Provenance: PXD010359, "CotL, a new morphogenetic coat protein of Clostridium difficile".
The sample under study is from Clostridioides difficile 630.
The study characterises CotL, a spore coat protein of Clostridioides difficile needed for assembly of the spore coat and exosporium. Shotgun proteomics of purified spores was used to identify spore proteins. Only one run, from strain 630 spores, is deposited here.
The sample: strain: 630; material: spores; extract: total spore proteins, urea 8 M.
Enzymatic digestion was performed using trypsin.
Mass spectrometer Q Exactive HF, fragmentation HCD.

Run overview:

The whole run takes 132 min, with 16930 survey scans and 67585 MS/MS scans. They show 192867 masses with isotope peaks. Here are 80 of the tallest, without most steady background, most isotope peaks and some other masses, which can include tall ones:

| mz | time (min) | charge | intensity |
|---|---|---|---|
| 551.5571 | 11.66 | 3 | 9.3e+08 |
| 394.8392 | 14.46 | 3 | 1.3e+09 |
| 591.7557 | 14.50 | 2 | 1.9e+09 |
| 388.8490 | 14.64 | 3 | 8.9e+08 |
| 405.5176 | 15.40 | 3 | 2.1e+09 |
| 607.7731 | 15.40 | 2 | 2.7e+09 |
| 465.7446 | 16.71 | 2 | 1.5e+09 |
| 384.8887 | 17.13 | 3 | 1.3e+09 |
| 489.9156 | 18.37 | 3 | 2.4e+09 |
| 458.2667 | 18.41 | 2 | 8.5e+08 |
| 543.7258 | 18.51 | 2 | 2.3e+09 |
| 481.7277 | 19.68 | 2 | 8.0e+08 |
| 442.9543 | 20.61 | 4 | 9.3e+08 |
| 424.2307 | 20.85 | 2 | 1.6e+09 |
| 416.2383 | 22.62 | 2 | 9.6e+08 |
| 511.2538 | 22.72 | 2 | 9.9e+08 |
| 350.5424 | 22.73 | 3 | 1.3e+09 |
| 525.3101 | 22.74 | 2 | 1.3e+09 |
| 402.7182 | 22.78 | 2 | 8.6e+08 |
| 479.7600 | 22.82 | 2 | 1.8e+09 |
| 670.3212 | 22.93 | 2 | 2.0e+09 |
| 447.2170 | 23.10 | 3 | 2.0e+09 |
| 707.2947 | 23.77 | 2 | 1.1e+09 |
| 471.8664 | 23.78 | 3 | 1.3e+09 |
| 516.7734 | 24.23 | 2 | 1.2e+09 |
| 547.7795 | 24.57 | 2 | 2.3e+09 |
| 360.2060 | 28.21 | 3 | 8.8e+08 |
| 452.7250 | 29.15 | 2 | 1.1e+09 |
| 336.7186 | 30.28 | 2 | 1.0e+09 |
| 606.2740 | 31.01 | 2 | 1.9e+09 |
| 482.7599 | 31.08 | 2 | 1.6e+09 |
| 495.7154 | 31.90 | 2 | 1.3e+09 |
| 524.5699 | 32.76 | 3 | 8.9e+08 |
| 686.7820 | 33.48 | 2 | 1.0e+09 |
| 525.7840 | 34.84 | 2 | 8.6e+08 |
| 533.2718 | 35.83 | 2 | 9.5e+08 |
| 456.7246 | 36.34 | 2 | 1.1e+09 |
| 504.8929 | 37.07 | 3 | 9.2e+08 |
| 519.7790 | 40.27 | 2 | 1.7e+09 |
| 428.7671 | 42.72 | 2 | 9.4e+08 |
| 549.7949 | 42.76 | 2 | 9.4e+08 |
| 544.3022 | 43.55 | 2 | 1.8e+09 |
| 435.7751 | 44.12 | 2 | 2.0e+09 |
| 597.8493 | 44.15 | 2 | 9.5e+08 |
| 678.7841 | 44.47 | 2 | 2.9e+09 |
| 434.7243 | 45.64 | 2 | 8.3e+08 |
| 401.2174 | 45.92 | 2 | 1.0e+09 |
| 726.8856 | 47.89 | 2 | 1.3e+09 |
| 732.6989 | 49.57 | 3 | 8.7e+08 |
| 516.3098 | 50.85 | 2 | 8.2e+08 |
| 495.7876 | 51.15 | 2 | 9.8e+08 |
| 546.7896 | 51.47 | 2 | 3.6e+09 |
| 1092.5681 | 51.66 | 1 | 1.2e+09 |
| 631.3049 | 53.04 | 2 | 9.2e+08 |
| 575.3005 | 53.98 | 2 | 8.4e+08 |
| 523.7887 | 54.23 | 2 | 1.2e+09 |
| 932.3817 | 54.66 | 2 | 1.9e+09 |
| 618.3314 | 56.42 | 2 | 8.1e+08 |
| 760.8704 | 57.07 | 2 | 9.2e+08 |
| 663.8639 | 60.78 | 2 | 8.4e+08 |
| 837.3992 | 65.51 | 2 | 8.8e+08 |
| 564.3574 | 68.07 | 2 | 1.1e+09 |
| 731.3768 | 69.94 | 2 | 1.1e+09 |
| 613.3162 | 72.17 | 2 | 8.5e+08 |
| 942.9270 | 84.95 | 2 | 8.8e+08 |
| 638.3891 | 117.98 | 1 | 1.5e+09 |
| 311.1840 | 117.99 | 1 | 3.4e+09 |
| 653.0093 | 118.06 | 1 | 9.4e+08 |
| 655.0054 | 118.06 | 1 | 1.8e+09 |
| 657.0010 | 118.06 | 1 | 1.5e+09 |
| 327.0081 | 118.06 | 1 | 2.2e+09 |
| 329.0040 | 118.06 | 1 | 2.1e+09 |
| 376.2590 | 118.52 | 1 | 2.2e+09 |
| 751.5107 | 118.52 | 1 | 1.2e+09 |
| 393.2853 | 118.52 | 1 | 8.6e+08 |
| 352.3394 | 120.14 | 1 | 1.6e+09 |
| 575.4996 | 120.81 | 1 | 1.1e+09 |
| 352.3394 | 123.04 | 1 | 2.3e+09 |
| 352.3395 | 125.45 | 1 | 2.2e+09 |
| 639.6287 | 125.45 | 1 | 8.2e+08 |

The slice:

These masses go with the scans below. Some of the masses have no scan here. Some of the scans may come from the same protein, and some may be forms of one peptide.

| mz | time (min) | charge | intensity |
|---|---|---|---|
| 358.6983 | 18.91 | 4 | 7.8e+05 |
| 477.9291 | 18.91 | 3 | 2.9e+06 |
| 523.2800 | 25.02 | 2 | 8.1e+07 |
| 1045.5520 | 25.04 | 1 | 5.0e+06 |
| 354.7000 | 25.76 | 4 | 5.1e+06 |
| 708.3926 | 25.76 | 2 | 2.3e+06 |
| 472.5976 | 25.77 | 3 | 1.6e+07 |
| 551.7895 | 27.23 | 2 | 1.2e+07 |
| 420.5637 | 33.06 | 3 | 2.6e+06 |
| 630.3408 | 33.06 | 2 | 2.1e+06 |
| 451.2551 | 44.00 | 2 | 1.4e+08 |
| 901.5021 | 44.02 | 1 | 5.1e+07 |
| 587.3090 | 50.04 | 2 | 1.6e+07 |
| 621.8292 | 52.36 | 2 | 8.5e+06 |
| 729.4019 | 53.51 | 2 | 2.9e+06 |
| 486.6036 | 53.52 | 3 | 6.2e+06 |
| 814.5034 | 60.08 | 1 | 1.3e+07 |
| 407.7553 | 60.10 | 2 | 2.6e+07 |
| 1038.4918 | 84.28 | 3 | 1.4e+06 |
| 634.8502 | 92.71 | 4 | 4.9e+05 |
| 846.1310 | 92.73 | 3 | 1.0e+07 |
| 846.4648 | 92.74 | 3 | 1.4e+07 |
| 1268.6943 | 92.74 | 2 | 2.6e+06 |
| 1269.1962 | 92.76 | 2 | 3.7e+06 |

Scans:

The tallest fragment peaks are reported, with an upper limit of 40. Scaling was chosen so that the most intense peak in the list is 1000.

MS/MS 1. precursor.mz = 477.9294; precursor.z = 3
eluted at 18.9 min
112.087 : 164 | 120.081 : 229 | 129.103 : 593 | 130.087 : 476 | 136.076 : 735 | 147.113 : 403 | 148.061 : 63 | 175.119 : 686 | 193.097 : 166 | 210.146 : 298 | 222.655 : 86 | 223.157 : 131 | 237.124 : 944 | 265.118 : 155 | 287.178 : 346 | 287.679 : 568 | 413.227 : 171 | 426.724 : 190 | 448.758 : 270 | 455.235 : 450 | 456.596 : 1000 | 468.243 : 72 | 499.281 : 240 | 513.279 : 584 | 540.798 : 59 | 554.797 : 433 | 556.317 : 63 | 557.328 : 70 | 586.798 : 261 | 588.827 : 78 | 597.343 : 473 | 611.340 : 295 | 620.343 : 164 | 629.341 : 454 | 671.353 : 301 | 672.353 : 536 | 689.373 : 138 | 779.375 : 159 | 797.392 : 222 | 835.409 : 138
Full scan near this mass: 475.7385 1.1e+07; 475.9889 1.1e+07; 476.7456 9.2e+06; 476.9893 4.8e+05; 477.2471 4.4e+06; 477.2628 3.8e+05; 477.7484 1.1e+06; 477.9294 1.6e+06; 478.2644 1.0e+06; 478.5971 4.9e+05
Likeliest peptide: RQQIVRDEM[+15.9949]LK - 0.99
Protein: Translation initiation factor IF-2 (infB, Q18BH4)
Annotation:
112.087 immonium R-17
129.103 y1-18
130.087 y1-17
147.113 y1
413.227 b3
448.758 b7^2+
456.596 parent-64^3+
513.279 b8^2+
586.798 b9^2+
629.341 y10-18^2+

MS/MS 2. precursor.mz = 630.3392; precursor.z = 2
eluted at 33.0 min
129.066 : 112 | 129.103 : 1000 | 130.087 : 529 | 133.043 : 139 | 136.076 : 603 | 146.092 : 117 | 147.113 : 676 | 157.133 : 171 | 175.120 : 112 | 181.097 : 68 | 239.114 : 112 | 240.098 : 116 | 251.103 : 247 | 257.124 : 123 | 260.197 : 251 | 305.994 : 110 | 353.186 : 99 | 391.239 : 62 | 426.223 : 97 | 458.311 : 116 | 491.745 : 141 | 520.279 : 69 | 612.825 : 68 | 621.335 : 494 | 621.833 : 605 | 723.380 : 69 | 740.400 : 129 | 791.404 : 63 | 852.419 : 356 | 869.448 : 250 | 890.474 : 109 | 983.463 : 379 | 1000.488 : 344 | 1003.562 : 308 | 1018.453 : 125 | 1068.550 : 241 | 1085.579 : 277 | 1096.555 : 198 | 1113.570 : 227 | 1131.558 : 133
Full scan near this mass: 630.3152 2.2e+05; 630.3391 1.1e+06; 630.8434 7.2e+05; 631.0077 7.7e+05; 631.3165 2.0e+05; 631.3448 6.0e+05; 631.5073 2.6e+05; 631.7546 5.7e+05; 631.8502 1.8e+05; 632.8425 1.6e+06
Likeliest peptide: QQIVRDEMLK - 0.99
Protein: Translation initiation factor IF-2 (infB, Q18BH4)
Annotation:
129.103 y1-18
130.087 y1-17
147.113 y1
239.114 b2-18
240.098 b2-17
257.124 b2
260.197 y2
353.186 b3-17
391.239 y3
426.223 b7-18^2+
491.745 b8-18^2+
520.279 y4
621.335 parent-18^2+
621.833 parent-17^2+
723.380 b6-17
740.400 b6
791.404 y6
852.419 b7-17
869.448 b7
890.474 y7
983.463 b8-17
1000.488 b8
1003.562 y8
1085.579 a9
1096.555 b9-17
1113.570 b9

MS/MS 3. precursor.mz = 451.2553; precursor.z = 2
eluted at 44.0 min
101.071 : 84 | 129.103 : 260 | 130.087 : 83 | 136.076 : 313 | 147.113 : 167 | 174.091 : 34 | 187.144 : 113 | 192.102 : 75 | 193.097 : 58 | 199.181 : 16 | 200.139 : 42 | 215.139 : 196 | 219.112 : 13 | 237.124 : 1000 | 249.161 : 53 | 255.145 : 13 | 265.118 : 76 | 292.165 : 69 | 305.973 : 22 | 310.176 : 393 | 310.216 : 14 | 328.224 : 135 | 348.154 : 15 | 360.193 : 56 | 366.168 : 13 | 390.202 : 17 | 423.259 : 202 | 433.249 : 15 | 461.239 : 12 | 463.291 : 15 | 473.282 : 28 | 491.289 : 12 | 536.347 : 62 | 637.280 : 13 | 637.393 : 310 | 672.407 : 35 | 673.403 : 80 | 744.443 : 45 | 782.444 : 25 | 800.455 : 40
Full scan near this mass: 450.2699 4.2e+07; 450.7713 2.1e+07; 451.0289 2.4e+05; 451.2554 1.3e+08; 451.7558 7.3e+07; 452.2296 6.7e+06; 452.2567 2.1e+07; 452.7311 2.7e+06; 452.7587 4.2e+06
Likeliest peptide: TYTIIYK - 0.99
Protein: Translation initiation factor IF-2 (infB, Q18BH4)
Annotation:
129.103 y1-18
130.087 y1-17
136.076 immonium Y
147.113 y1
187.144 internal TI-28
215.139 internal TI
237.124 a2
265.118 b2
292.165 y2-18
310.176 y2
328.224 internal TII
348.154 b3-18
366.168 b3
423.259 y3
461.239 b4-18
491.289 internal YTII
536.347 y4
637.393 y5
782.444 y6-18
800.455 y6

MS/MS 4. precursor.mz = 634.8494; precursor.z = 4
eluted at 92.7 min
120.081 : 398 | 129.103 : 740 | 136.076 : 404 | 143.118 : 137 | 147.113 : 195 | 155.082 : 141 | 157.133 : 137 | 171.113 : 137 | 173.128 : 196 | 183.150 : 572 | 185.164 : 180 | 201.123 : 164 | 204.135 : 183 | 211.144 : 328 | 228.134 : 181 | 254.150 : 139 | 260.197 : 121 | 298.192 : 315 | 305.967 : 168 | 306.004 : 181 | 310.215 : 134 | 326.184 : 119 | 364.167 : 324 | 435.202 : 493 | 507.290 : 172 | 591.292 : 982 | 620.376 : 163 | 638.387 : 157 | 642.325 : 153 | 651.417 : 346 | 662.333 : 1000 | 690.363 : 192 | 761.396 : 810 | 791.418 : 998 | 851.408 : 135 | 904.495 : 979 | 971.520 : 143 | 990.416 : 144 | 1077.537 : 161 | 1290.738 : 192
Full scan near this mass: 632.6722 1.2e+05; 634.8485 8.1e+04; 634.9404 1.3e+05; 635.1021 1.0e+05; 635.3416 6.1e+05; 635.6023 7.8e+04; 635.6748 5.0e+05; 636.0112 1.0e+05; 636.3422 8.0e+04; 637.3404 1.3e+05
Likeliest peptide: GPVATVLVQGGTLTVGDPIVAGVAC[+57.0215]GK - 0.90
Protein: Translation initiation factor IF-2 (infB, Q18BH4)
Annotation:
129.103 y1-18
147.113 y1
155.082 b2
204.135 y2
228.134 internal VAG
254.150 b3
310.215 internal PIV
364.167 y3
435.202 y4
507.290 b6-18
591.292 y6
620.376 b7-18
638.387 b7
662.333 y7
761.396 y8
Likely also present: MATPAGIASSIITEETAIK, charge 3, m/z 635.34; its peaks: y2 260.197, b7 642.325, y6 690.363, y7 791.418, y8 904.495

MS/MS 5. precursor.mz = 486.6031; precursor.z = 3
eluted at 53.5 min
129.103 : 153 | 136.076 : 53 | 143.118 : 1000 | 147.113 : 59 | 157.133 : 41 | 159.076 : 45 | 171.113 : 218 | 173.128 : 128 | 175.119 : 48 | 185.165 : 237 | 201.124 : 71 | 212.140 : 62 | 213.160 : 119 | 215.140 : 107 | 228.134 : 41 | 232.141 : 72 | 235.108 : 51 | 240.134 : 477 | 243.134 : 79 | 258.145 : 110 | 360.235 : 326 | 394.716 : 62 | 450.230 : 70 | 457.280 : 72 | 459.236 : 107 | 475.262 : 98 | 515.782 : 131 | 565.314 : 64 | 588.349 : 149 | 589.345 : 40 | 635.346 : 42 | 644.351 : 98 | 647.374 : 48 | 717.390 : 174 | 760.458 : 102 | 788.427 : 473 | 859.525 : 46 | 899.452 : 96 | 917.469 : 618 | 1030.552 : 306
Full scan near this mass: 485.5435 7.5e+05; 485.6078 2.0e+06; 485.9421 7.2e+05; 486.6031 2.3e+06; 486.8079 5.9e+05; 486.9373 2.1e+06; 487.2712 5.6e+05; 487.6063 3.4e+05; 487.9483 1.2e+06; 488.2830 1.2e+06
Likeliest peptide: AVGTVIEAELDKGR - 0.99
Protein: Translation initiation factor IF-2 (infB, Q18BH4)
Annotation:
143.118 a2
159.076 internal GT
171.113 b2
173.128 internal TV-28
175.119 y1
185.165 internal VI-28
201.124 internal TV
213.160 internal VI
215.140 internal IE-28
228.134 b3
232.141 y2
240.134 internal VGT-18
243.134 internal IE
258.145 internal VGT
360.235 y3
394.716 y7^2+
450.230 y8-18^2+
459.236 y8^2+
475.262 y4
515.782 y9^2+
565.314 y10^2+
588.349 y5
635.346 y12-18^2+
644.351 y12^2+
717.390 y6
788.427 y7
899.452 y8-18
917.469 y8
1030.552 y9

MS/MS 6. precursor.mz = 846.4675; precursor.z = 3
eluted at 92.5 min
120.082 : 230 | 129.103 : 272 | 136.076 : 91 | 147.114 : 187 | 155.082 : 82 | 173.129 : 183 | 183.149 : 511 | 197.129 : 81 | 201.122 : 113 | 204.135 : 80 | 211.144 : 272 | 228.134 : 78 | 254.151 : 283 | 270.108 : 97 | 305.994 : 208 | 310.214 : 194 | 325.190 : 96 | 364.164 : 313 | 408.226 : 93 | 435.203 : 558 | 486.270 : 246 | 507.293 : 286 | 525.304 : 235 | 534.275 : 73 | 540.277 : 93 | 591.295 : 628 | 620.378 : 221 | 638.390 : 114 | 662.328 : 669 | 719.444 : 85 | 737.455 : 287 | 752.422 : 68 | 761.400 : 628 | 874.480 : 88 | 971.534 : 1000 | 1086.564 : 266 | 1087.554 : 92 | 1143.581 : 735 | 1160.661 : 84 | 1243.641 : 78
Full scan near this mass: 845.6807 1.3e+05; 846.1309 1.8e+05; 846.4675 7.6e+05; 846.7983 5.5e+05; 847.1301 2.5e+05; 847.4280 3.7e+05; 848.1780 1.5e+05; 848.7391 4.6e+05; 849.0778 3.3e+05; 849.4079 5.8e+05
Likeliest peptide: GPVATVLVQGGTLTVGDPIVAGVAC[+57.0215]GK via the M+1 peak - 0.99
Protein: Translation initiation factor IF-2 (infB, Q18BH4)
Annotation:
129.103 y1-18
147.114 y1
155.082 b2
173.129 internal TV-28
183.149 internal PI-28
197.129 internal PV
201.122 internal TV
204.135 y2
211.144 internal PI
228.134 internal VQ
254.151 b3
270.108 internal GDP
310.214 internal PIV
325.190 b4
364.164 y3
408.226 b5-18
435.203 y4
486.270 y10^2+
507.293 b6-18
525.304 b6
534.275 y5
591.295 y6
620.378 b7-18
638.390 b7
662.328 y7
719.444 b8-18
737.455 b8
761.400 y8
874.480 y9
971.534 y10
1086.564 y11
1143.581 y12

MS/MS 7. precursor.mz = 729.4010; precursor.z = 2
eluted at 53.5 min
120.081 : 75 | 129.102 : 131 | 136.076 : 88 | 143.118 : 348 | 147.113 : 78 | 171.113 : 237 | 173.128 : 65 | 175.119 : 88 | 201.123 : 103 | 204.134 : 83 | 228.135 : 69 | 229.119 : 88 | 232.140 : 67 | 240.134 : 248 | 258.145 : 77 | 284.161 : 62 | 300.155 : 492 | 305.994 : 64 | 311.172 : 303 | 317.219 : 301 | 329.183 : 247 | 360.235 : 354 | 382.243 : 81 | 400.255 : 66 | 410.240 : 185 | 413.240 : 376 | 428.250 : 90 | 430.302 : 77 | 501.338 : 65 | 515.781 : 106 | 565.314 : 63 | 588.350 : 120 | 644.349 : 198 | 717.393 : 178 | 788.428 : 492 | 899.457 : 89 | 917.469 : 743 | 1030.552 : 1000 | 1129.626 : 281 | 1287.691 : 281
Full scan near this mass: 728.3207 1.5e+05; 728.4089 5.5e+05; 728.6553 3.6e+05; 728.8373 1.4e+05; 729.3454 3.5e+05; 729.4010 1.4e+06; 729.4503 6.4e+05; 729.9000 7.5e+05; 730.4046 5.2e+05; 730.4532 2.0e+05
Same neutral mass as scan 5, in a different charge state and at about the same time. Recurring here: that scan's y5, y6, y7, y8, y9, y9^2+, y10^2+ and y12^2+.
Likeliest peptide: AVGTVIEAELDKGR - 0.99
Protein: Translation initiation factor IF-2 (infB, Q18BH4)
Annotation:
143.118 a2
171.113 b2
173.128 internal TV-28
175.119 y1
201.123 internal TV
228.135 b3
229.119 internal LD
232.140 y2
240.134 internal VGT-18
258.145 internal VGT
311.172 b4-18
329.183 b4
360.235 y3
400.255 a5
410.240 b5-18
413.240 internal VIEA
428.250 b5
515.781 y9^2+
565.314 y10^2+
588.350 y5
644.349 y12^2+
717.393 y6
788.428 y7
899.457 y8-18
917.469 y8
1030.552 y9
1129.626 y10
1287.691 y12

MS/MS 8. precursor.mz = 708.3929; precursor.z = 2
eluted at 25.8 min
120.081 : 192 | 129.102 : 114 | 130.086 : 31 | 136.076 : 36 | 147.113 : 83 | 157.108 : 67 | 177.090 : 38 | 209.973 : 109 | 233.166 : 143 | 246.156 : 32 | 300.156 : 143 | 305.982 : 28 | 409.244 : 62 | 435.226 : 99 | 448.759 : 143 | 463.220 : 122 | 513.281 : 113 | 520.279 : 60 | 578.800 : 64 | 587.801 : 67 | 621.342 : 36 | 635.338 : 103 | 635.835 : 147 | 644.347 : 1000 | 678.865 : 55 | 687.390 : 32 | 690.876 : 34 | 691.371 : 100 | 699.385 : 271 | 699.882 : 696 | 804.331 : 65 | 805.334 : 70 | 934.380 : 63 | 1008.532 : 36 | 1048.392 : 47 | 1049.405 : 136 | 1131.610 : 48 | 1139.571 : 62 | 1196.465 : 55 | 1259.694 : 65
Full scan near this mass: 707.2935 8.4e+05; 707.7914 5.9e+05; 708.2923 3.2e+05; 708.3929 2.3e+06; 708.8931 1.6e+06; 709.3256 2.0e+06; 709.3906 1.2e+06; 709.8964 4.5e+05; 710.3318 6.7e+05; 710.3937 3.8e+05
Compared with scan 1, the neutral mass is about 16.00 Da lighter. Recurring here: that scan's b7^2+, b8^2+ and y1. Shifted by that mass, divided by the ion's charge: that scan's b9^2+ to 578.800.
Likeliest peptide: RQQIVRDEMLK - 0.99
Protein: Translation initiation factor IF-2 (infB, Q18BH4)
Annotation:
129.102 y1-18
130.086 y1-17
147.113 y1
448.759 b7^2+
513.281 b8^2+
520.279 y4
578.800 b9^2+
621.342 y10-18^2+
635.338 b10^2+
635.835 b10^2+ 13C
699.385 parent-18^2+
699.882 parent-17^2+
1008.532 b8-17
1131.610 y9
1139.571 b9-17
1259.694 y10

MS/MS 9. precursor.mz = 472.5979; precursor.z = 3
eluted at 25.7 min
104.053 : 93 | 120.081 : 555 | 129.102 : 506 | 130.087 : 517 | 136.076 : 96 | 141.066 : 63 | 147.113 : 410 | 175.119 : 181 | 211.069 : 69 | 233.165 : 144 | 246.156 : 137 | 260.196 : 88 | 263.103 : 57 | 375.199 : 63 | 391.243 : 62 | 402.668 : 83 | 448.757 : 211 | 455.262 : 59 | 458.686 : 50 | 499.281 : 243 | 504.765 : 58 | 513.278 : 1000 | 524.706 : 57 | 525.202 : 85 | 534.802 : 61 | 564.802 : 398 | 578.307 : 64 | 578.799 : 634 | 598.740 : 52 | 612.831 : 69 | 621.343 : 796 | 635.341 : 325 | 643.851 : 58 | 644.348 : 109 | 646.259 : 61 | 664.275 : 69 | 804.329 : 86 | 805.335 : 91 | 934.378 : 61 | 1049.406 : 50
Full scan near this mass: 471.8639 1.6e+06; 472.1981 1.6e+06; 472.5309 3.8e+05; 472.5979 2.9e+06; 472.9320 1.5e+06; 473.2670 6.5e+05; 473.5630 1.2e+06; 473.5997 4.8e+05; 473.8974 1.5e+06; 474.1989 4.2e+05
Same neutral mass as scan 8, at another charge and at about the same time. The peaks in common include scan 8's b7^2+, b8^2+, b9^2+, b10^2+ and y1.
Likeliest peptide: RQQIVRDEMLK - 0.90
Protein: Translation initiation factor IF-2 (infB, Q18BH4)
Annotation:
104.053 immonium M
129.102 y1-18
130.087 y1-17
147.113 y1
260.196 y2
448.757 b7^2+
504.765 b8-17^2+
513.278 b8^2+
578.799 b9^2+
621.343 y10-18^2+
635.341 b10^2+

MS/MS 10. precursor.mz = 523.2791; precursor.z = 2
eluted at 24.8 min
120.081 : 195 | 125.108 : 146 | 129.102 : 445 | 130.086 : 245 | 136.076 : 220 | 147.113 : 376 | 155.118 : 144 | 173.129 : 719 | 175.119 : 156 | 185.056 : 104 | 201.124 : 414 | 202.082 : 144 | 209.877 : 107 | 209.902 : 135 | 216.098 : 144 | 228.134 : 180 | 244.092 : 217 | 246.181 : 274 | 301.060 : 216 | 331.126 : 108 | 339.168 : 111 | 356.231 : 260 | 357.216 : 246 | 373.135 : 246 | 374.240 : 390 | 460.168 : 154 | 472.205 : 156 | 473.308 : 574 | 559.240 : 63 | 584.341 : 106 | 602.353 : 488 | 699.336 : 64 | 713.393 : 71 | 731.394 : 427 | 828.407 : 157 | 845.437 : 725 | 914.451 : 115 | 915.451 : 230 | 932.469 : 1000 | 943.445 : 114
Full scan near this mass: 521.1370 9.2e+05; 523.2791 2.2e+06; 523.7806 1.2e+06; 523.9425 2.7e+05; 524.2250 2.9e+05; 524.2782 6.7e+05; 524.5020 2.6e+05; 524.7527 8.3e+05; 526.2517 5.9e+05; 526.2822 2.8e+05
Likeliest peptide: LSNEEVQVK - 0.99
Protein: Translation initiation factor IF-2 (infB, Q18BH4)
Annotation:
129.102 y1-18
130.086 y1-17
147.113 y1
173.129 a2
201.124 b2
202.082 internal SN
216.098 internal NE-28
228.134 internal VQ
244.092 internal NE
246.181 y2
331.126 internal SNE
356.231 y3-18
357.216 y3-17
373.135 internal NEE
374.240 y3
460.168 internal SNEE
472.205 internal NEEV
473.308 y4
584.341 y5-18
602.353 y5
731.394 y6
828.407 y7-17
845.437 y7
914.451 y8-18
915.451 y8-17
932.469 y8

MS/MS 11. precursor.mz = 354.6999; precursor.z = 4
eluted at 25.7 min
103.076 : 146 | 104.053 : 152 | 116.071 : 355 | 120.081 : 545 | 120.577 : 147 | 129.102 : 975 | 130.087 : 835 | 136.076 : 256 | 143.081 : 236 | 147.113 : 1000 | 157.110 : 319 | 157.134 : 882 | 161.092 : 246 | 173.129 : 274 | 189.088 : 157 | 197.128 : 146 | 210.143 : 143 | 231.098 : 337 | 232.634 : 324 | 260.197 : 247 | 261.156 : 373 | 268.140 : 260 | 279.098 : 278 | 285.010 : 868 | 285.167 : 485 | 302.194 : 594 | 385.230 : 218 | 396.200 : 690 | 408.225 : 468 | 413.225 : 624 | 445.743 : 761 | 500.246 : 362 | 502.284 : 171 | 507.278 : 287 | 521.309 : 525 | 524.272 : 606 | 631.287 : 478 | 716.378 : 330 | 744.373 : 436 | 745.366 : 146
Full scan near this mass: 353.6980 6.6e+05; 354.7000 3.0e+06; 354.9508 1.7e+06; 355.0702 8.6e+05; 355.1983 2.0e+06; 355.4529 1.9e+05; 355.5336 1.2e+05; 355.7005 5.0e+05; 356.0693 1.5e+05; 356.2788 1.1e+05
Compared with scan 2, this peptide measures about 156.11 Da heavier. The peaks in common include scan 2's y1 and y2. Shifted by that mass: that scan's b2 to 413.225 (b3 here).
Likeliest peptide: RQQIVRDEMLK - 0.99
Protein: Translation initiation factor IF-2 (infB, Q18BH4)
Annotation:
104.053 immonium M
129.102 y1-18
130.087 y1-17
147.113 y1
260.197 y2
268.140 b2-17
285.167 b2
385.230 a3
413.225 b3
445.743 y7^2+
500.246 internal VRDE
502.284 y8^2+

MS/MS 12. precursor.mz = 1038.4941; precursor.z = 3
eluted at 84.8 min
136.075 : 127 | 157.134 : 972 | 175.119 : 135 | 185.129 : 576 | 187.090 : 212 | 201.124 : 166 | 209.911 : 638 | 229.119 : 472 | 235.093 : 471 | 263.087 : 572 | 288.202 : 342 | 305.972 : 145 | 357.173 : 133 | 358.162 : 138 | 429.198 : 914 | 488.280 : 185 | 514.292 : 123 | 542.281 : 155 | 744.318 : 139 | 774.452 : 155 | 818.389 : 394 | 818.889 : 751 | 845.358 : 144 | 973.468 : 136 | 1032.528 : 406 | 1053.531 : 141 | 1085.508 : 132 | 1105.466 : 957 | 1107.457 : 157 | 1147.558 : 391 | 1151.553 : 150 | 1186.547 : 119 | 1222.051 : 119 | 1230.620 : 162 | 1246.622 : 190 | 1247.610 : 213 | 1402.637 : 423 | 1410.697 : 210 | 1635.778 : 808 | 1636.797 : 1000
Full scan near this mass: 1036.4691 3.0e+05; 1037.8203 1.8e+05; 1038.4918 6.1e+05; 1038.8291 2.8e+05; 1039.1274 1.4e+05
Likeliest peptide: AIEDIQAAM[+15.9949]TGMLDPEYVDEETGKAEIR via the M+2 peak - 0.55 / AIEDIQAAMTGM[+15.9949]LDPEYVDEETGKAEIR via the M+2 peak - 0.30
Same sequence; the site is what is uncertain.
Protein: Translation initiation factor IF-2 (infB, Q18BH4)
Annotation for the leading candidate:
136.075 immonium Y
157.134 a2
175.119 y1
185.129 b2
201.124 internal DI-28
229.119 internal DI
288.202 y2
358.162 internal IED
429.198 b4
488.280 y4
542.281 b5
774.452 y7
818.389 y14^2+
818.889 y14^2+ 13C
1032.528 y9
1147.558 y10
1246.622 y11
1635.778 y14

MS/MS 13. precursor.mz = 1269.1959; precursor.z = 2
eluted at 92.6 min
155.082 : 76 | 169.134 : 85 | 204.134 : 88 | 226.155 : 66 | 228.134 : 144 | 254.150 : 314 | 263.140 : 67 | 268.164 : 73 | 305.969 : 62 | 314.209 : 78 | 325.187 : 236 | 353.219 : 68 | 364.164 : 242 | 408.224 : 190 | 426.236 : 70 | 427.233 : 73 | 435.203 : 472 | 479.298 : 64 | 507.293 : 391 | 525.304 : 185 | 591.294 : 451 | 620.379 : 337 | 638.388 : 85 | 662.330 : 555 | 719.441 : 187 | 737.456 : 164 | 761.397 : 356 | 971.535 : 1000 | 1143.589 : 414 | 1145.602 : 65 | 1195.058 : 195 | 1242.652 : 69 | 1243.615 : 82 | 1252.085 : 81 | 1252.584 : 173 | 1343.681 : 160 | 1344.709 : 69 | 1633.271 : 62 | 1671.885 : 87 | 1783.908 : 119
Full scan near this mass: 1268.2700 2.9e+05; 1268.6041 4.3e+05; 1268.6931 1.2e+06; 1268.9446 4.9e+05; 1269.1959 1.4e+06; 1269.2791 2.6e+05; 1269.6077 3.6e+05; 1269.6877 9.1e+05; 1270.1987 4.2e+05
Likeliest peptide: GPVATVLVQGGTLTVGDPIVAGVAC[+57.0215]GK via the M+1 peak - 0.99
Protein: Translation initiation factor IF-2 (infB, Q18BH4)
Annotation:
155.082 b2
204.134 y2
226.155 a3
228.134 internal VQ
254.150 b3
268.164 internal PVA
314.209 internal TVL
325.187 b4
364.164 y3
408.224 b5-18
426.236 b5
435.203 y4
507.293 b6-18
525.304 b6
591.294 y6
620.379 b7-18
638.388 b7
662.330 y7
719.441 b8-18
737.456 b8
761.397 y8
971.535 y10
1143.589 y12
1242.652 y13
1671.885 y18

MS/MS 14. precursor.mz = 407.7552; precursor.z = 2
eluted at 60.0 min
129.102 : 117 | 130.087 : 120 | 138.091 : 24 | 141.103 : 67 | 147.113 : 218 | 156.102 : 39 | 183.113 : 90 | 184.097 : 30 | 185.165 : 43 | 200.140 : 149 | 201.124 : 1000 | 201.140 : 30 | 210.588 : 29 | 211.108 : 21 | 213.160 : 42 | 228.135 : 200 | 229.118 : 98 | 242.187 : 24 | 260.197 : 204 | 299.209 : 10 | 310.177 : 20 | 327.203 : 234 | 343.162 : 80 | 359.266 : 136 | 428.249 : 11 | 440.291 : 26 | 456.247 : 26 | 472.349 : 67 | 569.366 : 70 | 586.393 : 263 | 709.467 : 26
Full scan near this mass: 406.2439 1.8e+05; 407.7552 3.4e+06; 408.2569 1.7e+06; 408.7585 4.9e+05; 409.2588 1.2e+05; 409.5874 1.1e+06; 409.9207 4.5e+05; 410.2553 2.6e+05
Likeliest peptide: DLNIVIK - 0.99
Protein: Translation initiation factor IF-2 (infB, Q18BH4)
Annotation:
129.102 y1-18
130.087 y1-17
147.113 y1
185.165 internal IV-28
200.140 internal LN-28
201.124 a2
211.108 b2-18
213.160 internal IV
228.135 internal LN
229.118 b2
242.187 y2-18
260.197 y2
327.203 internal NIV
343.162 b3
359.266 y3
428.249 a4
440.291 internal LNIV
456.247 b4
472.349 y4
569.366 y5-17
586.393 y5

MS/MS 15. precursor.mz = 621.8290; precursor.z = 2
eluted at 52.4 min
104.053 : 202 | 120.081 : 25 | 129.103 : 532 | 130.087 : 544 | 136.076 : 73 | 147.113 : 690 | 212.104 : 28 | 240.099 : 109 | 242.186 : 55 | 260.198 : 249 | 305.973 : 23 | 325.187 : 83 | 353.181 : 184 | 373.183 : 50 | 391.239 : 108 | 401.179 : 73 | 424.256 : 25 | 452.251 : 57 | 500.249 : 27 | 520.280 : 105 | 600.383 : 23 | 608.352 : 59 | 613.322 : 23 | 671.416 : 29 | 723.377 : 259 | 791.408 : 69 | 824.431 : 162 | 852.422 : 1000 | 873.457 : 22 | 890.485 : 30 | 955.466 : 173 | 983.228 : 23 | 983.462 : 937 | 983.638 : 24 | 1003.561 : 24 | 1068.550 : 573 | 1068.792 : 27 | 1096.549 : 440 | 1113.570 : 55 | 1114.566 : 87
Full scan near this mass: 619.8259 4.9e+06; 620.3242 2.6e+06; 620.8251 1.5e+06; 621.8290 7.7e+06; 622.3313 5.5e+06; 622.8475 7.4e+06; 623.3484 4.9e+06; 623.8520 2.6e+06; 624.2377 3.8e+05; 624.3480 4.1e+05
Compared with scan 2, the neutral mass is about 17.02 Da lighter. Shared peaks include that scan's y1, y2, y3, y4, y6, y7 and y8. Shifted by that mass: scan 2's b2 to 240.099, b6 to 723.377, b7 to 852.422, b8 to 983.462, b9 to 1096.549.
Likeliest peptide: [-17.0265]-QQIVRDEMLK - 0.99
Protein: Translation initiation factor IF-2 (infB, Q18BH4)
Annotation:
104.053 immonium M
129.103 y1-18
130.087 y1-17
147.113 y1
212.104 a2
240.099 b2
242.186 y2-18
260.198 y2
325.187 a3
353.181 b3
391.239 y3
401.179 internal RDE
424.256 a4
452.251 b4
500.249 internal VRDE
520.280 y4
608.352 b5
613.322 parent-17^2+
723.377 b6
791.408 y6
824.431 a7
852.422 b7
873.457 y7-17
890.485 y7
955.466 a8
983.462 b8
1003.561 y8
1068.550 a9
1096.549 b9

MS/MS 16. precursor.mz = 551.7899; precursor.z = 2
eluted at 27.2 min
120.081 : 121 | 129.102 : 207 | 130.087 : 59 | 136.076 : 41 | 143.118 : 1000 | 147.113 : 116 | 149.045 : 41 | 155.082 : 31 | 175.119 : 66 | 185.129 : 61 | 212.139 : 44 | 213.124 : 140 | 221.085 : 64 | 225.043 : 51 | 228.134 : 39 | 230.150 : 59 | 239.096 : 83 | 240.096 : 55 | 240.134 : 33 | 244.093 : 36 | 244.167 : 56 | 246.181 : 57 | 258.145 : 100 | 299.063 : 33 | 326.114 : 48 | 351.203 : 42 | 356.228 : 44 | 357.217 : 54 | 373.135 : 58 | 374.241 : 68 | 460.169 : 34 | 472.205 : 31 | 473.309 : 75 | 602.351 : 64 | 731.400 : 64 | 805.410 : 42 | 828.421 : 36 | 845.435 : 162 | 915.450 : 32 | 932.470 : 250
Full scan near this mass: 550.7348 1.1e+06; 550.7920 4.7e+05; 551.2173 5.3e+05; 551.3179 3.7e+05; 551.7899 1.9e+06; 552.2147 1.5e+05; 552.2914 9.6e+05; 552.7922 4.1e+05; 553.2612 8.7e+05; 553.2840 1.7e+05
Against scan 10, the neutral mass is about 57.02 Da heavier. The peaks in common include that scan's y1, y2, y3, y4, y5, y6, y7 and y8. Shifted by that mass: scan 10's b2 to 258.145.
Likeliest peptide: [+57.0215]-LSNEEVQVK - 0.85
Protein: Translation initiation factor IF-2 (infB, Q18BH4)
Annotation:
129.102 y1-18
130.087 y1-17
143.118 a1
147.113 y1
228.134 internal VQ
230.150 a2
240.134 b2-18
244.093 internal NE
246.181 y2
258.145 b2
356.228 y3-18
357.217 y3-17
373.135 internal NEE
374.241 y3
460.169 internal SNEE
472.205 internal NEEV
473.309 y4
602.351 y5
731.400 y6
845.435 y7
915.450 y8-17
932.470 y8

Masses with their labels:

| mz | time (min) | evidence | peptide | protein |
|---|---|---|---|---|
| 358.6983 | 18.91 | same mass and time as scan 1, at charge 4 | RQQIVRDEM[+15.9949]LK | infB |
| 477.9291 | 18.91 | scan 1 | RQQIVRDEM[+15.9949]LK | infB |
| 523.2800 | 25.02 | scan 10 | LSNEEVQVK | infB |
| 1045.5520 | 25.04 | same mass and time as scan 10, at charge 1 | LSNEEVQVK | infB |
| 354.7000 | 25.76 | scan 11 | RQQIVRDEMLK | infB |
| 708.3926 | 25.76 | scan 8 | RQQIVRDEMLK | infB |
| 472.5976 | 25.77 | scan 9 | RQQIVRDEMLK | infB |
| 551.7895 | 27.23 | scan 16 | [+57.0215]-LSNEEVQVK | infB |
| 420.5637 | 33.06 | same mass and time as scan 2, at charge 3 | QQIVRDEMLK | infB |
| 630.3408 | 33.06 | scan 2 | QQIVRDEMLK | infB |
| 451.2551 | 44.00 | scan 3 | TYTIIYK | infB |
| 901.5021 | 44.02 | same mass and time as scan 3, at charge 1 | TYTIIYK | infB |
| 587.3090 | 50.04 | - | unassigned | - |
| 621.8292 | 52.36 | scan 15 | [-17.0265]-QQIVRDEMLK | infB |
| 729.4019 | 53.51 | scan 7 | AVGTVIEAELDKGR | infB |
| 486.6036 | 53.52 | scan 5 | AVGTVIEAELDKGR | infB |
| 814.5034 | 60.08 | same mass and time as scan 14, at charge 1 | DLNIVIK | infB |
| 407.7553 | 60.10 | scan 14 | DLNIVIK | infB |
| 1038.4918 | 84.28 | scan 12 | AIEDIQAAM[+15.9949]TGMLDPEYVDEETGKAEIR via the M+2 peak (site uncertain) | infB |
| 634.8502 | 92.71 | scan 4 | GPVATVLVQGGTLTVGDPIVAGVAC[+57.0215]GK | infB |
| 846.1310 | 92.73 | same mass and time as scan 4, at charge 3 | GPVATVLVQGGTLTVGDPIVAGVAC[+57.0215]GK | infB |
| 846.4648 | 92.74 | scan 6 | GPVATVLVQGGTLTVGDPIVAGVAC[+57.0215]GK via the M+1 peak | infB |
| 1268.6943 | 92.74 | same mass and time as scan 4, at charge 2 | GPVATVLVQGGTLTVGDPIVAGVAC[+57.0215]GK | infB |
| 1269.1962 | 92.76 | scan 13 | GPVATVLVQGGTLTVGDPIVAGVAC[+57.0215]GK via the M+1 peak | infB |

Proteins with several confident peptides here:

- Scans 1, 2, 3, 4, 5, 6, 7, 8, 9, 10, 11, 12, 13, 14, 15 and 16: 8 peptides of Translation initiation factor IF-2 (infB, Q18BH4). These scans cover residues 322-362, 414-424, 445-451, 468-476 and 524-558 of its 646 residues.